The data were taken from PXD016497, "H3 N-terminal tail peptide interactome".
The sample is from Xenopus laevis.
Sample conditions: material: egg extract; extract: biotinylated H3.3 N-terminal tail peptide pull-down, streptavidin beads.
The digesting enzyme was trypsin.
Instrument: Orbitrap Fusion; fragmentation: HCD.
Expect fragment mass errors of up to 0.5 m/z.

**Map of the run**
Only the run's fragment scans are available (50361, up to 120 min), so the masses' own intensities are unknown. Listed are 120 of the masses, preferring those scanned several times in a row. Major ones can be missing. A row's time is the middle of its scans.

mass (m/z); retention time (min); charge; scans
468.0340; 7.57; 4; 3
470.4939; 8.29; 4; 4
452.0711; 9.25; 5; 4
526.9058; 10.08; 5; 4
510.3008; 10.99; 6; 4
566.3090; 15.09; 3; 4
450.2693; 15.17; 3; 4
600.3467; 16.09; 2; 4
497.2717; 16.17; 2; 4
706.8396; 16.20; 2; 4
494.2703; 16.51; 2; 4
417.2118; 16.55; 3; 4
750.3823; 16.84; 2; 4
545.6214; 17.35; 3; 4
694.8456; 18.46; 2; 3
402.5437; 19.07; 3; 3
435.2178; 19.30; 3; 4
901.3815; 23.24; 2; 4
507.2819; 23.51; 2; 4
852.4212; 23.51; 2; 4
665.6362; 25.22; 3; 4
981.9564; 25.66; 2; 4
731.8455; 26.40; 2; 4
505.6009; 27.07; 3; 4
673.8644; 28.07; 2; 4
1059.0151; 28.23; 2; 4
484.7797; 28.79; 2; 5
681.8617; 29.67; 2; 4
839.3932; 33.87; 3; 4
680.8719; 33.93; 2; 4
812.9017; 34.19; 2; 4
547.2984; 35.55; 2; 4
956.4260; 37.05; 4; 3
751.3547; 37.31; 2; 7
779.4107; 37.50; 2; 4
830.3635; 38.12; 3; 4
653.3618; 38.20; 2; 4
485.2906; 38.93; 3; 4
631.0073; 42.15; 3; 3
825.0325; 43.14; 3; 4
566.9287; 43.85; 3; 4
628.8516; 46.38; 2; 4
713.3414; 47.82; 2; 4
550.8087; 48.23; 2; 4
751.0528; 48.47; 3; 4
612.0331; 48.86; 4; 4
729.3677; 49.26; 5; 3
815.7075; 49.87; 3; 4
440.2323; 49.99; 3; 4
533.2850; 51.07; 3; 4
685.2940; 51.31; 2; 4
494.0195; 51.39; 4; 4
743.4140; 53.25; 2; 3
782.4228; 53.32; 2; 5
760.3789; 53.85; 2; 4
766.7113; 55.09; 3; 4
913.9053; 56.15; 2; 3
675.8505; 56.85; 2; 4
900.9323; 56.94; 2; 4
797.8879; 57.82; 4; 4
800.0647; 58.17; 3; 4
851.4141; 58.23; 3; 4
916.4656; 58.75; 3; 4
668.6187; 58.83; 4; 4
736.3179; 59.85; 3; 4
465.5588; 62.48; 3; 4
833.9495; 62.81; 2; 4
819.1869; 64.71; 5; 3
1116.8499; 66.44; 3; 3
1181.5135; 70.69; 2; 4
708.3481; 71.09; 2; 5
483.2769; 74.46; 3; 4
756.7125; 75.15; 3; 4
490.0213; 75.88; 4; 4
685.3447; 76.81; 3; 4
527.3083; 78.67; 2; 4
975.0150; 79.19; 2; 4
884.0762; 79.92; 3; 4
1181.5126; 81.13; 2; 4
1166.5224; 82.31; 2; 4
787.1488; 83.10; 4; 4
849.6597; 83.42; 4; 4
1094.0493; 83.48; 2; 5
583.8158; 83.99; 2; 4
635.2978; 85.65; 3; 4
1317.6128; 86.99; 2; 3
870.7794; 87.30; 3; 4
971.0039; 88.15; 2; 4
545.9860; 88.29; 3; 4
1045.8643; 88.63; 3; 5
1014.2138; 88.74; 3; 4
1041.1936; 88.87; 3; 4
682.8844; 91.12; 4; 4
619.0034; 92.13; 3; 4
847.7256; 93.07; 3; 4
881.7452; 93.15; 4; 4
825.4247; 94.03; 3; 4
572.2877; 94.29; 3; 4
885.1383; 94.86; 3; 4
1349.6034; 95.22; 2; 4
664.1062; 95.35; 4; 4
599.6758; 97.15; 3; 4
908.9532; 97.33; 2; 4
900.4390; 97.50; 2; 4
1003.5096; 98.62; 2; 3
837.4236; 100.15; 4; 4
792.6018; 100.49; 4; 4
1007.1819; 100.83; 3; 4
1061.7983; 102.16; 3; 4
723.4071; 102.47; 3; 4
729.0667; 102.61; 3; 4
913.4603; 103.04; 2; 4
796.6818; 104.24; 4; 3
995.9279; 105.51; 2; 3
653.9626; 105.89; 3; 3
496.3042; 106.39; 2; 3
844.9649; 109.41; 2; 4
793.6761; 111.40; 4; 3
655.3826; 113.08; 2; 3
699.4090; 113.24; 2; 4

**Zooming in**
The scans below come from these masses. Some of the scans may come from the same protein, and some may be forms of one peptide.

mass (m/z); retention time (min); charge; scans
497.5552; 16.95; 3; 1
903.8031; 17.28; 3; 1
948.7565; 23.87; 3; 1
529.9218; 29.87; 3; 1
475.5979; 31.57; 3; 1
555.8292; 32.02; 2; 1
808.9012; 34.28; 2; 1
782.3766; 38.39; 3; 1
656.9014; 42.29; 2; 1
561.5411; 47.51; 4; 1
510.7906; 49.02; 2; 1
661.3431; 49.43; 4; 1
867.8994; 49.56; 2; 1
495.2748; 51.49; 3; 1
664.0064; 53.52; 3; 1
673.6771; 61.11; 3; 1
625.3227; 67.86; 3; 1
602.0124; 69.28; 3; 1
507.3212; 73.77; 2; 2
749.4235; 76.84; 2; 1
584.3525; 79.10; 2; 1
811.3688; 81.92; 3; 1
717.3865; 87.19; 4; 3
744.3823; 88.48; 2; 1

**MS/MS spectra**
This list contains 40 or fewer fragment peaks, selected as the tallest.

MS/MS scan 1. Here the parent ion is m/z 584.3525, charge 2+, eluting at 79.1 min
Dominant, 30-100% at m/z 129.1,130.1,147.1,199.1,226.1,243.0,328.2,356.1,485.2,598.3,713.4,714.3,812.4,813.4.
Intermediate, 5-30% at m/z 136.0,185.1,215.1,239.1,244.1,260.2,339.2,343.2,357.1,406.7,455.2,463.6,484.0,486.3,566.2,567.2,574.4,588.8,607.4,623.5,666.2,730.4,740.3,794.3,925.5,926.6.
First choice: (+42.01)-AEIVDLPKLK (secure, 99%)
From: SAP domain-containing ribonucleoprotein (XELAEV_18013384mg, A0A974DR83)
Peak annotations:
147.1,y(1)
215.1,a(2)
243.0,b(2)
260.2,y(2)
328.2,a(3)
356.1,b(3)
357.1,b(3) iso1
406.7,y(7)^2
455.2,b(4)
485.2,y(4)
486.3,y(4) iso1
598.3,y(5)
713.4,y(6)
812.4,y(7)
813.4,y(7) iso1
925.5,y(8)

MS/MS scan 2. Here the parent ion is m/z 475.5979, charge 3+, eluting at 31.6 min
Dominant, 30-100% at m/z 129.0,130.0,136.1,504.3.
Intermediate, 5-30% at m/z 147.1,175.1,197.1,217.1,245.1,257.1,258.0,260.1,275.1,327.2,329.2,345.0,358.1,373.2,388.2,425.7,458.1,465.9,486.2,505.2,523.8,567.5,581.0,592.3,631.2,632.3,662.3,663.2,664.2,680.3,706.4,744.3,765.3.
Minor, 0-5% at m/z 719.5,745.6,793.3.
First choice: KYSDADIKPFLK (secure, 99%)
From: Cytoskeleton-associated protein 5-A (ckap5-a, Q9PT63)
Peak annotations:
129.0,y(1)-H2O
136.1,Imm-Y
147.1,y(1)
260.1,y(2)
275.1,b(2)-NH3
373.2,y(6)^2
388.2,b(7)-H2O^2
486.2,y(4)-H2O
504.3,y(4)
505.2,y(4) iso1
523.8,y(9)^2
567.5,y(10)^2
632.3,y(5)
662.3,b(6)-H2O
680.3,b(6)
745.6,y(6)
793.3,b(7)

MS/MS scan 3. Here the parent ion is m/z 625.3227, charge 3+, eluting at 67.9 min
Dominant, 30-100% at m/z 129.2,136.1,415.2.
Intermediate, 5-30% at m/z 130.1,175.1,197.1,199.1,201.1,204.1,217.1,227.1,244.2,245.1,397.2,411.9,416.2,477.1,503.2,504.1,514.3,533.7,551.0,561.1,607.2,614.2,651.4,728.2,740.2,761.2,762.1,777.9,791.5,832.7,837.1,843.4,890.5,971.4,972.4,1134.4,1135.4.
First choice: DEEDKSGPIYIIVPNGK (probable, 90%)
From: Cytoskeleton-associated protein 5-A (ckap5-a, Q9PT63)
Peak annotations:
129.2,y(1)-H2O
136.1,Imm-Y
204.1,y(2)
217.1,a(2)
397.2,y(4)-H2O
415.2,y(4)
416.2,y(4) iso1
477.1,b(9)-H2O^2
514.3,y(5)
761.2,b(7)
971.4,b(9)
972.4,b(9) iso1
1134.4,b(10)
1135.4,b(10) iso1

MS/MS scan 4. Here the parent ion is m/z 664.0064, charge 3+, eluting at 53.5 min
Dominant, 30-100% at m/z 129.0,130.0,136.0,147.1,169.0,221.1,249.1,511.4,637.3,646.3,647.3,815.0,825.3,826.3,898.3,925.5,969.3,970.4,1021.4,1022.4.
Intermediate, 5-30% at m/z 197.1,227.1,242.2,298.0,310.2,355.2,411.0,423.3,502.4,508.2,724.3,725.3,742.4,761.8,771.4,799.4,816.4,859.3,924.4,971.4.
First choice: LWAHVYAGAPVTSPEYTK (secure, 99%)
From: Ubiquitin-conjugating enzyme E2 K (ube2k.S, Q8AVM8)
Peak annotations:
129.0,y(1)-H2O
136.0,Imm-Y
147.1,y(1)
411.0,y(3)
502.4,y(9)-H2O^2
508.2,b(4)
511.4,y(9)^2
637.3,y(5)
724.3,y(6)
742.4,y(14)^2 or a(6)
825.3,y(7)
898.3,b(8)
924.4,y(8)
969.3,b(9)
1021.4,y(9)

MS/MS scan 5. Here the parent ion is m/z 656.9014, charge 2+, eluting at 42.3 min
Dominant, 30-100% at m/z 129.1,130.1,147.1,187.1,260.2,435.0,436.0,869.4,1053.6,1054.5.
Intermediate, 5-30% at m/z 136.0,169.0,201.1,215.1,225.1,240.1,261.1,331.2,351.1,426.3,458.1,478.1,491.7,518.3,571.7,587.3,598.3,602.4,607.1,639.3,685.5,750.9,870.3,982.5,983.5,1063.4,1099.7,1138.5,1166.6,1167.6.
First choice: TIVERAAQLAIK (secure, 99%)
From: 60S ribosomal protein L32 (XELAEV_18023939mg, A0A974D5Y4)
Peak annotations:
129.1,y(1)-H2O
147.1,y(1)
187.1,a(2)
215.1,b(2)
260.2,y(2)
331.2,y(3)
426.3,y(4)-H2O
869.4,b(8)
870.3,b(8) iso1
982.5,b(9)
1053.6,b(10)
1166.6,b(11)

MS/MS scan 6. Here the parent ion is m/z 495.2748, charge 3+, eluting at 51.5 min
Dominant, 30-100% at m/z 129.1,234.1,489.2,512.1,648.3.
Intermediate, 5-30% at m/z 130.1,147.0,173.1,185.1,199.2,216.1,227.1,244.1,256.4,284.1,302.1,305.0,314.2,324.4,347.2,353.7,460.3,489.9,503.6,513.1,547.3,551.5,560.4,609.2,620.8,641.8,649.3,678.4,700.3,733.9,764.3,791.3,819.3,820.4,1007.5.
First choice: QDERPPLTSLLSK (secure, 99%)
From: Cytoskeleton-associated protein 5-A (ckap5-a, Q9PT63)
Peak annotations:
129.1,y(1)-H2O
147.0,y(1)
216.1,y(2)-H2O or a(2)
227.1,b(2)-NH3
234.1,y(2)
244.1,b(2)
347.2,y(3)
460.3,y(4)
489.2,precursor-H2O^3
503.6,b(9)-H2O^2
547.3,y(5)
560.4,b(10)-H2O^2
609.2,b(5)-NH3
620.8,y(11)^2
648.3,y(6)
649.3,y(6) iso1
678.4,y(12)^2
819.3,b(7)-NH3
820.4,b(7)-NH3 iso1
1007.5,b(9)-NH3

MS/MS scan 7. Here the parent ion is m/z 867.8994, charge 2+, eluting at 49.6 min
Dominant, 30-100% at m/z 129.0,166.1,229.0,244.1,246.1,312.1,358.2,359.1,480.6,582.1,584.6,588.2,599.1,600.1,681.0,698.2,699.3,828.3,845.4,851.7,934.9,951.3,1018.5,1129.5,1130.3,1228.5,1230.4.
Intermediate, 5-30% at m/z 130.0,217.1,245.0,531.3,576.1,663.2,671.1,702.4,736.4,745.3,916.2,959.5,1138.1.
First choice: SSHSEAVFNSTVNENL (secure, 99%)
From: MGC53266 protein (prc1.2.S, Q7ZXD0)
Peak annotations:
246.1,y(2)
312.1,b(3)
588.2,y(5)
599.1,b(6)
600.1,b(6) iso1
681.0,b(13)^2
698.2,b(7)
699.3,b(7) iso1
736.4,b(14)-H2O^2
745.3,b(14)^2
845.4,b(8)
959.5,b(9)
1129.5,b(11)-H2O
1228.5,b(12)-H2O

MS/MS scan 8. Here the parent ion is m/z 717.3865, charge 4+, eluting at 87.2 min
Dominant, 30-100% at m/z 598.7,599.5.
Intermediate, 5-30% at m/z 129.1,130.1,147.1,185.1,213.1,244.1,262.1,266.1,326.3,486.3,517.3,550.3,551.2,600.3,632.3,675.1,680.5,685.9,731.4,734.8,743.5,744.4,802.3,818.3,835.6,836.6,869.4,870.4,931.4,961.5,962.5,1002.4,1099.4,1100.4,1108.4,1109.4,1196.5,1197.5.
First choice: KINELTGIKESDTGLAPPALWDLAADK (probable, 90%)
From: 26S proteasome regulatory subunit 7 (psmc2, P46472)
Peak annotations:
129.1,y(1)-H2O
147.1,y(1)
244.1,y(2)-H2O
262.1,y(2)
517.3,y(5)
550.3,y(10)^2
598.7,y(11)^2
632.3,y(6)
734.8,b(14)-H2O^2
818.3,y(7)
869.4,b(8)
870.4,b(8) iso1
931.4,y(8)
1002.4,y(9)
1099.4,y(10)
1100.4,y(10) iso1
1196.5,y(11)
1197.5,y(11) iso1

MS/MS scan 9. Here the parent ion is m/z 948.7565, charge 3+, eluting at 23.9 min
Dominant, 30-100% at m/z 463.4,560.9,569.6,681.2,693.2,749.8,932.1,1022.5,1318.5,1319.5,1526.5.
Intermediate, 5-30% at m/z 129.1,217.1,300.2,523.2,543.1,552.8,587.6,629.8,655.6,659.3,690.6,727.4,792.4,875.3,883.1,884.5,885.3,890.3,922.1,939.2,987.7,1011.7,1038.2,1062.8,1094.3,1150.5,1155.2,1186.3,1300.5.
First choice: TSAHPSGMNGPTATSEPAQTEVTESDNK (probable, 90%)
From: Spats2-prov protein (spats2.L, Q6DD76)
Peak annotations:
129.1,y(1)-H2O
463.4,y(4)
569.6,b(12)^2
655.6,b(14)^2
690.6,b(15)-H2O^2 or b(15)-NH3^2
693.2,y(6)
792.4,y(7)
883.1,b(9)
1022.5,y(9)
1038.2,y(20)^2
1150.5,y(10)
1300.5,y(12)-H2O
1318.5,y(12)
1319.5,y(26)-H2O^2
1526.5,b(16)

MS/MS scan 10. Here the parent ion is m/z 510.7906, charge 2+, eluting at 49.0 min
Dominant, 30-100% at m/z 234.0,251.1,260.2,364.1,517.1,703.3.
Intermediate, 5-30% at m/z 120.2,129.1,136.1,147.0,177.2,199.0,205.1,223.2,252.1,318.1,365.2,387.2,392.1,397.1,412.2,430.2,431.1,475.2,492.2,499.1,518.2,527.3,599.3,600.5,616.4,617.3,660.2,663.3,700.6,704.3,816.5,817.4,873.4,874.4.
First choice: FGLSVSPVSK (secure, 99%)
From: SAP domain-containing ribonucleoprotein (XELAEV_18013384mg, A0A974DR83)
Peak annotations:
129.1,y(1)-H2O
147.0,y(1)
177.2,a(2)
205.1,b(2)
234.0,y(2)
318.1,b(3)
387.2,b(4)-H2O
412.2,y(4)-H2O
430.2,y(4)
499.1,y(5)-H2O
517.1,y(5)
518.2,y(5) iso1
599.3,y(6)-NH3
616.4,y(6)
617.3,y(6) iso1
660.2,a(7)
703.3,y(7)
816.5,y(8)
873.4,y(9)

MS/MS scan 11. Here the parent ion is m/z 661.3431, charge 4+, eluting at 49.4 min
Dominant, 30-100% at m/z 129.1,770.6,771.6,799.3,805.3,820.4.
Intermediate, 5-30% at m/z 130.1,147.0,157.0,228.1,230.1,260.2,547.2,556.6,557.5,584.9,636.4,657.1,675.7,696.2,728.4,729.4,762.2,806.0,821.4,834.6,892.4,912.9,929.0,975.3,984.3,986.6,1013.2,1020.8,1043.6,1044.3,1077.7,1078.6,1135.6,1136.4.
First choice: TKEEENEDKPIRSLDEGDIALLK (secure, 99%)
From: a variant or close relative of 26S proteasome regulatory subunit 7 (psmc2, P46472)
Peak annotations:
129.1,y(1)-H2O
147.0,y(1)
230.1,b(2)
260.2,y(2)
556.6,y(15)^3
696.2,b(18)^3
762.2,y(20)^3
770.6,y(14)^2
805.3,y(21)^3
834.6,y(15)^2
892.4,y(16)^2
975.3,b(8)
1043.6,b(18)^2
1135.6,b(20)^2

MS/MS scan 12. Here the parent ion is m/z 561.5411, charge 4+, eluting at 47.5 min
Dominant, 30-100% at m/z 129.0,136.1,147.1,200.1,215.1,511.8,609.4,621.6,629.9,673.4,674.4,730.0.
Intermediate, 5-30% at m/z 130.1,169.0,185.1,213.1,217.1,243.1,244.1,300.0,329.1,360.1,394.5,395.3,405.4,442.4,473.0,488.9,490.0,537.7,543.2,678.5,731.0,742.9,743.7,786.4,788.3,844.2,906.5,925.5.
First choice: AQITEEILEAELDHHNRPK (probable, 90%)
From: Chromosome transmission fidelity protein 18 homolog (chtf18, Q6NU40)
Peak annotations:
129.0,y(1)-H2O
147.1,y(1)
200.1,b(2)
244.1,y(2)
543.2,b(5)
673.4,y(11)^2
730.0,y(12)^2
786.4,y(13)^2
788.3,y(6)
906.5,y(15)-H2O^2

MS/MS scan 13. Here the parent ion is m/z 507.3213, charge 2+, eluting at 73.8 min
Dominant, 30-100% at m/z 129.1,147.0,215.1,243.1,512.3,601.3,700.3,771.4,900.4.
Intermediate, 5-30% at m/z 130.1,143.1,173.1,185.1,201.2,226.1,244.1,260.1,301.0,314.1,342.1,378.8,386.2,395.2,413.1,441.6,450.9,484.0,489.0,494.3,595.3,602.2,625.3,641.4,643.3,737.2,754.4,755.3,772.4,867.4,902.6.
First choice: LEAVNKVIK (secure, 99%)
From: 26S proteasome regulatory subunit 7 (psmc2, P46472)
Peak annotations:
129.1,y(1)-H2O
147.0,y(1)
215.1,a(2)
243.1,b(2)
260.1,y(2)
301.0,y(5)^2
314.1,b(3)
342.1,y(3)-NH3
386.2,y(7)^2
395.2,b(4)-H2O
413.1,b(4)
450.9,y(8)^2
601.3,y(5)
602.2,y(5) iso1
700.3,y(6)
754.4,b(7)
755.3,b(7) iso1
771.4,y(7)
772.4,y(7) iso1
867.4,b(8)
900.4,y(8)

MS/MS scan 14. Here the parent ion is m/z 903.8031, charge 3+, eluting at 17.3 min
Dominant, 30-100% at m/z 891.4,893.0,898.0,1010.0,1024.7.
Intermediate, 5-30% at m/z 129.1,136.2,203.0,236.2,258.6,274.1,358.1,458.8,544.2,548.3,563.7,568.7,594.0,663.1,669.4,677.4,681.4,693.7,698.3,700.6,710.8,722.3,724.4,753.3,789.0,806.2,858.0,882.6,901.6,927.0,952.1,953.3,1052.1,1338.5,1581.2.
First choice: no peptide assigned

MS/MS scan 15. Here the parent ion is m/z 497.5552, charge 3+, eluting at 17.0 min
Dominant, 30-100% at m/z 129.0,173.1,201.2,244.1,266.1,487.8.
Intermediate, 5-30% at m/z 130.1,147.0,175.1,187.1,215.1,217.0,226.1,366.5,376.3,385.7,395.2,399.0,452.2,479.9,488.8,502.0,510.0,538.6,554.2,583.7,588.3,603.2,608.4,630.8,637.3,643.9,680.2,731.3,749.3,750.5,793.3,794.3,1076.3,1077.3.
First choice: VSEVGDDDFQSHR (probable, 90%)
From: Proline-, glutamic acid- and leucine-rich protein 1 (pelp1, Q58HI1)
Peak annotations:
175.1,y(1)
187.1,b(2)
395.2,y(6)^2
399.0,y(3)
510.0,y(8)^2 or y(4)-NH3
538.6,y(9)^2
588.3,y(10)^2
643.9,y(11)-H2O^2
1076.3,y(9)
1077.3,y(9) iso1

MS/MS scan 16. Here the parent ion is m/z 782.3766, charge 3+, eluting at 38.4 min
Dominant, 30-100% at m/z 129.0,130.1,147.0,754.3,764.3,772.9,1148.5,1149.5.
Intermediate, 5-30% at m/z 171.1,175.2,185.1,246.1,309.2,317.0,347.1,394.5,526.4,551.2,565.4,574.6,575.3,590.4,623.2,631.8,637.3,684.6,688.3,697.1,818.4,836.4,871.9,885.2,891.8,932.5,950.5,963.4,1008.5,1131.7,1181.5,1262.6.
First choice: no confident match

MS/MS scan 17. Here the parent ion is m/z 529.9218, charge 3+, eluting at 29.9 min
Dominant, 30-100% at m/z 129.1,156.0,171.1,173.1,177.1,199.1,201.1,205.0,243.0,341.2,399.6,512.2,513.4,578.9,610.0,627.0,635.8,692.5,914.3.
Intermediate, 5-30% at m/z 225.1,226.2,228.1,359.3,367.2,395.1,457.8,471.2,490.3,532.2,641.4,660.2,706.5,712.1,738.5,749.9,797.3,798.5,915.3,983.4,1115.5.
First choice: GFLNNQGETRLDSH (secure, 99%)
From: Gem-associated protein 6 (XELAEV_18026650mg, A0A974CU46)
Peak annotations:
156.0,y(1)
177.1,a(2)
205.0,b(2)
225.1,y(2)-H2O
243.0,y(2)
457.8,y(8)^2
471.2,y(4)
578.9,y(10)^2
635.8,y(11)^2
692.5,y(12)^2
914.3,y(8)
915.3,y(8) iso1

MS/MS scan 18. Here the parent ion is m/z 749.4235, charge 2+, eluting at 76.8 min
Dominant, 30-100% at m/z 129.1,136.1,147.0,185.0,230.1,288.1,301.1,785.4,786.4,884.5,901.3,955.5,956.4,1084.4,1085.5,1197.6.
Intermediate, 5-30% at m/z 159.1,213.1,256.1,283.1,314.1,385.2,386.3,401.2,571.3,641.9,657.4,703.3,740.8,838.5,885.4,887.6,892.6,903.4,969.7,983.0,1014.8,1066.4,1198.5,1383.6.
First choice: SAAAIEAVQQQLRL (secure, 99%)
From: Ubiquitin-conjugating enzyme E2-like isoform X1 (uevld.L, A0A1L8GI47)
Peak annotations:
159.1,b(2)
213.1,b(3)-NH3
230.1,b(3)
283.1,b(4)-H2O
288.1,y(2)
301.1,b(4)
401.2,y(3)
657.4,y(5)
785.4,y(6)
884.5,y(7)
885.4,y(7) iso1
955.5,y(8)
956.4,y(8) iso1
1084.4,y(9)
1085.5,y(9) iso1
1197.6,y(10)
1198.5,y(10) iso1

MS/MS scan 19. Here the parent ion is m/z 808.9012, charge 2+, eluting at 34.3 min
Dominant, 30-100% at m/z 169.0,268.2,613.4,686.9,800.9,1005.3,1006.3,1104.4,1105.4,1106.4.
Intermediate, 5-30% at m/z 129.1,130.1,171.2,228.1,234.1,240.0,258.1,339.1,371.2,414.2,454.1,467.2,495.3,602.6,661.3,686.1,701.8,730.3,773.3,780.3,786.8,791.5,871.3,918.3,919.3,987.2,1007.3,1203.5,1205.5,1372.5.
First choice: SSAPAVVSSTDMLHSK (secure, 99%)
From: Cytoskeleton-associated protein 5-A (ckap5-a, Q9PT63)
Peak annotations:
129.1,y(1)-H2O
228.1,b(3)-H2O
234.1,y(2)
371.2,y(3)
414.2,b(5)
467.2,y(4)-NH3
495.3,b(6)-H2O
602.6,y(11)^2
730.3,y(6)
800.9,precursor-NH3^2
918.3,y(8)
919.3,y(8) iso1
1005.3,y(9)
1006.3,y(9) iso1
1104.4,y(10)
1105.4,y(10) iso1
1203.5,y(11)

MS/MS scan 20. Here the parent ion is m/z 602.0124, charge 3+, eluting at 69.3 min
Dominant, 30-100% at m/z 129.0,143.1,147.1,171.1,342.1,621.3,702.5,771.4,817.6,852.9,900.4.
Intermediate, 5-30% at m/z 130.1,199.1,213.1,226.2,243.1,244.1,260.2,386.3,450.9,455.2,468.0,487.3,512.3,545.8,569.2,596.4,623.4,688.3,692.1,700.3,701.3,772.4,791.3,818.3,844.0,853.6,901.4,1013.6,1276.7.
Against scan 13, this peptide measures about 790.39 Da heavier. Recurring here: scan 13's y(1), y(2), y(6), y(7), y(7)^2, y(8) and y(8)^2.
First choice: VATEKDFLEAVNKVIK (secure, 99%)
From: 26S proteasome regulatory subunit 7 (psmc2, P46472)
Peak annotations:
129.0,y(1)-H2O
143.1,a(2)
147.1,y(1)
171.1,b(2)
243.1,y(2)-NH3
260.2,y(2)
342.1,y(3)-NH3
386.3,y(7)^2
450.9,y(8)^2
487.3,y(4)
569.2,y(15)^3
700.3,y(6)
702.5,y(12)^2
771.4,y(7)
772.4,y(7) iso1
791.3,b(7)
817.6,y(14)^2
844.0,y(15)-H2O^2
852.9,y(15)^2
900.4,y(8)
901.4,y(8) iso1
1013.6,y(9)

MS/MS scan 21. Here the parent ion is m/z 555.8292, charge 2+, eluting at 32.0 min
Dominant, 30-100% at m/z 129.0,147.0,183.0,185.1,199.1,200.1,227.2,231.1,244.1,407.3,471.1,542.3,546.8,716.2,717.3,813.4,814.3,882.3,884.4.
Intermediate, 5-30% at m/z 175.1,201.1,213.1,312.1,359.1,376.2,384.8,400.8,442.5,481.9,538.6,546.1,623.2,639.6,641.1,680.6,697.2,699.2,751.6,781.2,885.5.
First choice: LIAPSSAQVPK (secure, 99%)
From: Uncharacterized protein (XELAEV_18038680mg, A0A974C7A6)
Peak annotations:
129.0,y(1)-H2O
147.0,y(1)
199.1,a(2)
227.2,b(2)
244.1,y(2)
359.1,y(7)^2
407.3,y(8)^2
471.1,y(4)
542.3,y(5)
546.8,precursor-H2O^2
699.2,y(7)-NH3
716.2,y(7)
813.4,y(8)
884.4,y(9)
885.5,y(9) iso1

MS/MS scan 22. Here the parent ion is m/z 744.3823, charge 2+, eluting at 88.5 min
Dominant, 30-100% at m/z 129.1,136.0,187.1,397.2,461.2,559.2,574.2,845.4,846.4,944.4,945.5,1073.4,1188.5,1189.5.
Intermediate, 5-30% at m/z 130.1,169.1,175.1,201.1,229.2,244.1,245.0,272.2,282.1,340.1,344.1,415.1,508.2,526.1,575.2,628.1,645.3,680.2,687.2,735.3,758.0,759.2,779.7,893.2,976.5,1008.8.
First choice: EGLDEVSAIINEAK (secure, 99%)
From: a variant or close relative of Cytoskeleton-associated protein 5-A (ckap5-a, Q9PT63)
Peak annotations:
129.1,y(1)-H2O
169.1,b(2)-H2O
187.1,b(2)
201.1,y(2)-NH3
272.2,a(3)
282.1,b(3)-H2O
397.2,b(4)-H2O
415.1,b(4)
461.2,y(4)
526.1,b(5)-H2O
574.2,y(5)
680.2,y(13)^2
687.2,y(6)
735.3,precursor-H2O^2
845.4,y(8)
846.4,y(8) iso1
944.4,y(9)
945.5,y(9) iso1
1073.4,y(10)
1188.5,y(11)
1189.5,y(11) iso1

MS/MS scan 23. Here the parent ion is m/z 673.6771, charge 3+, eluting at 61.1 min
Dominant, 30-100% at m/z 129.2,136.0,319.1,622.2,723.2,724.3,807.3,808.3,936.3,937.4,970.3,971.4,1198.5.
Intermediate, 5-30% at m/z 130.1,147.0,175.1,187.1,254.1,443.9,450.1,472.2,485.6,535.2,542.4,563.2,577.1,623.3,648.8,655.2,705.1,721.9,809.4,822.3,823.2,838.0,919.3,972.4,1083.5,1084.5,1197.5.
First choice: RPPVLEDYINVTSTDGSR (secure, 99%)
From: Chromosome transmission fidelity protein 18 homolog (chtf18, Q6NU40)
Peak annotations:
129.2,a(1)
136.0,Imm-Y
175.1,y(1)
254.1,b(2)
319.1,y(3)
450.1,b(4)
485.6,b(8)^2
535.2,y(5)
542.4,b(9)^2
563.2,b(5)
622.2,y(6)
623.3,y(6) iso1
648.8,b(11)^2
655.2,y(12)-H2O^2
705.1,y(7)-H2O
723.2,y(7)
724.3,y(7) iso1
807.3,b(7)
808.3,b(7) iso1
822.3,y(8)
919.3,y(9)-NH3
936.3,y(9)
970.3,b(8)
971.4,b(8) iso1
1083.5,b(9)
1197.5,b(10)

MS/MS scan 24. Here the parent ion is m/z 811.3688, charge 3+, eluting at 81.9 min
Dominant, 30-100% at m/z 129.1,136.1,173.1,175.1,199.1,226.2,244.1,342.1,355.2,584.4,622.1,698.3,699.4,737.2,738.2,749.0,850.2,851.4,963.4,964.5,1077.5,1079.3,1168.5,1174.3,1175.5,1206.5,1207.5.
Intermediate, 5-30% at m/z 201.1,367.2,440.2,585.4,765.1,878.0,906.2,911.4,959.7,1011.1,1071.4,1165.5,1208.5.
First choice: YGKDLGDESNFGDALLDAGESMK (secure, 99%)
From: Endophilin-A2 (sh3gl1.S, A0A8J0U7U2)
Peak annotations:
136.1,Imm-Y
175.1,b(3)^2
440.2,b(8)^2
622.1,y(6)
737.2,y(7)
850.2,y(8)
851.4,y(8) iso1
906.2,b(17)^2
963.4,y(9)
964.5,y(9) iso1
1079.3,b(10)
1206.5,y(12)
1207.5,y(12) iso1

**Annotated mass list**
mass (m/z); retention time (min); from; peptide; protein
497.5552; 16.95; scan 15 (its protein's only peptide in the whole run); VSEVGDDDFQSHR; pelp1 (rests on one peptide)
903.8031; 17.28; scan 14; unknown; -
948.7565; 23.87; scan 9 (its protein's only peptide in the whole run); TSAHPSGMNGPTATSEPAQTEVTESDNK; spats2.L (rests on one peptide)
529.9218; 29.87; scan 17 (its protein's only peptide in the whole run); GFLNNQGETRLDSH; Gem-associated protein 6 (A0A974CU46) (rests on one peptide)
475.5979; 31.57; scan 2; KYSDADIKPFLK; ckap5-a
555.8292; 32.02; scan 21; LIAPSSAQVPK; Uncharacterized protein (A0A974C7A6)
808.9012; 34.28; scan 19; SSAPAVVSSTDMLHSK; ckap5-a
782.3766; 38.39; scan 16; unknown; -
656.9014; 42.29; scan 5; TIVERAAQLAIK; 60S ribosomal protein L32 (A0A974D5Y4)
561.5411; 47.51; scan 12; AQITEEILEAELDHHNRPK; chtf18
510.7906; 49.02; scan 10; FGLSVSPVSK; SAP domain-containing ribonucleoprotein (A0A974DR83)
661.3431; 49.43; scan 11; TKEEENEDKPIRSLDEGDIALLK; a variant or close relative of psmc2
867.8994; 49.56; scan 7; SSHSEAVFNSTVNENL; prc1.2.S
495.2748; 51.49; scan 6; QDERPPLTSLLSK; ckap5-a
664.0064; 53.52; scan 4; LWAHVYAGAPVTSPEYTK; ube2k.S
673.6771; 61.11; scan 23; RPPVLEDYINVTSTDGSR; chtf18
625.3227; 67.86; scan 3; DEEDKSGPIYIIVPNGK; ckap5-a
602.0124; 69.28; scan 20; VATEKDFLEAVNKVIK; psmc2
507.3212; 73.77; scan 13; LEAVNKVIK; psmc2
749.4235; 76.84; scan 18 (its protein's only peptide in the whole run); SAAAIEAVQQQLRL; uevld.L (rests on one peptide)
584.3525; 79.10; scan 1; (+42.01)-AEIVDLPKLK; SAP domain-containing ribonucleoprotein (A0A974DR83)
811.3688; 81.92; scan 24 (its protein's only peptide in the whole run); YGKDLGDESNFGDALLDAGESMK; sh3gl1.S (rests on one peptide)
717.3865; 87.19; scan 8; KINELTGIKESDTGLAPPALWDLAADK; psmc2
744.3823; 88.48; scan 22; EGLDEVSAIINEAK; a variant or close relative of ckap5-a

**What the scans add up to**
- Scans 1 and 10: 2 peptides of SAP domain-containing ribonucleoprotein (XELAEV_18013384mg, A0A974DR83). These scans cover residues 2-11 and 194-203 of its 268 residues.
- Scans 2, 3, 6, 19 and 22: 5 peptides of Cytoskeleton-associated protein 5-A (ckap5-a, Q9PT63) or of its close relatives.
- Scans 8, 11, 13 and 20: 4 peptides of 26S proteasome regulatory subunit 7 (psmc2, P46472) or of its close relatives.
- Scans 12 and 23: 2 peptides of Chromosome transmission fidelity protein 18 homolog (chtf18, Q6NU40). These scans cover residues 188-205 and 370-388 of its 1000 residues.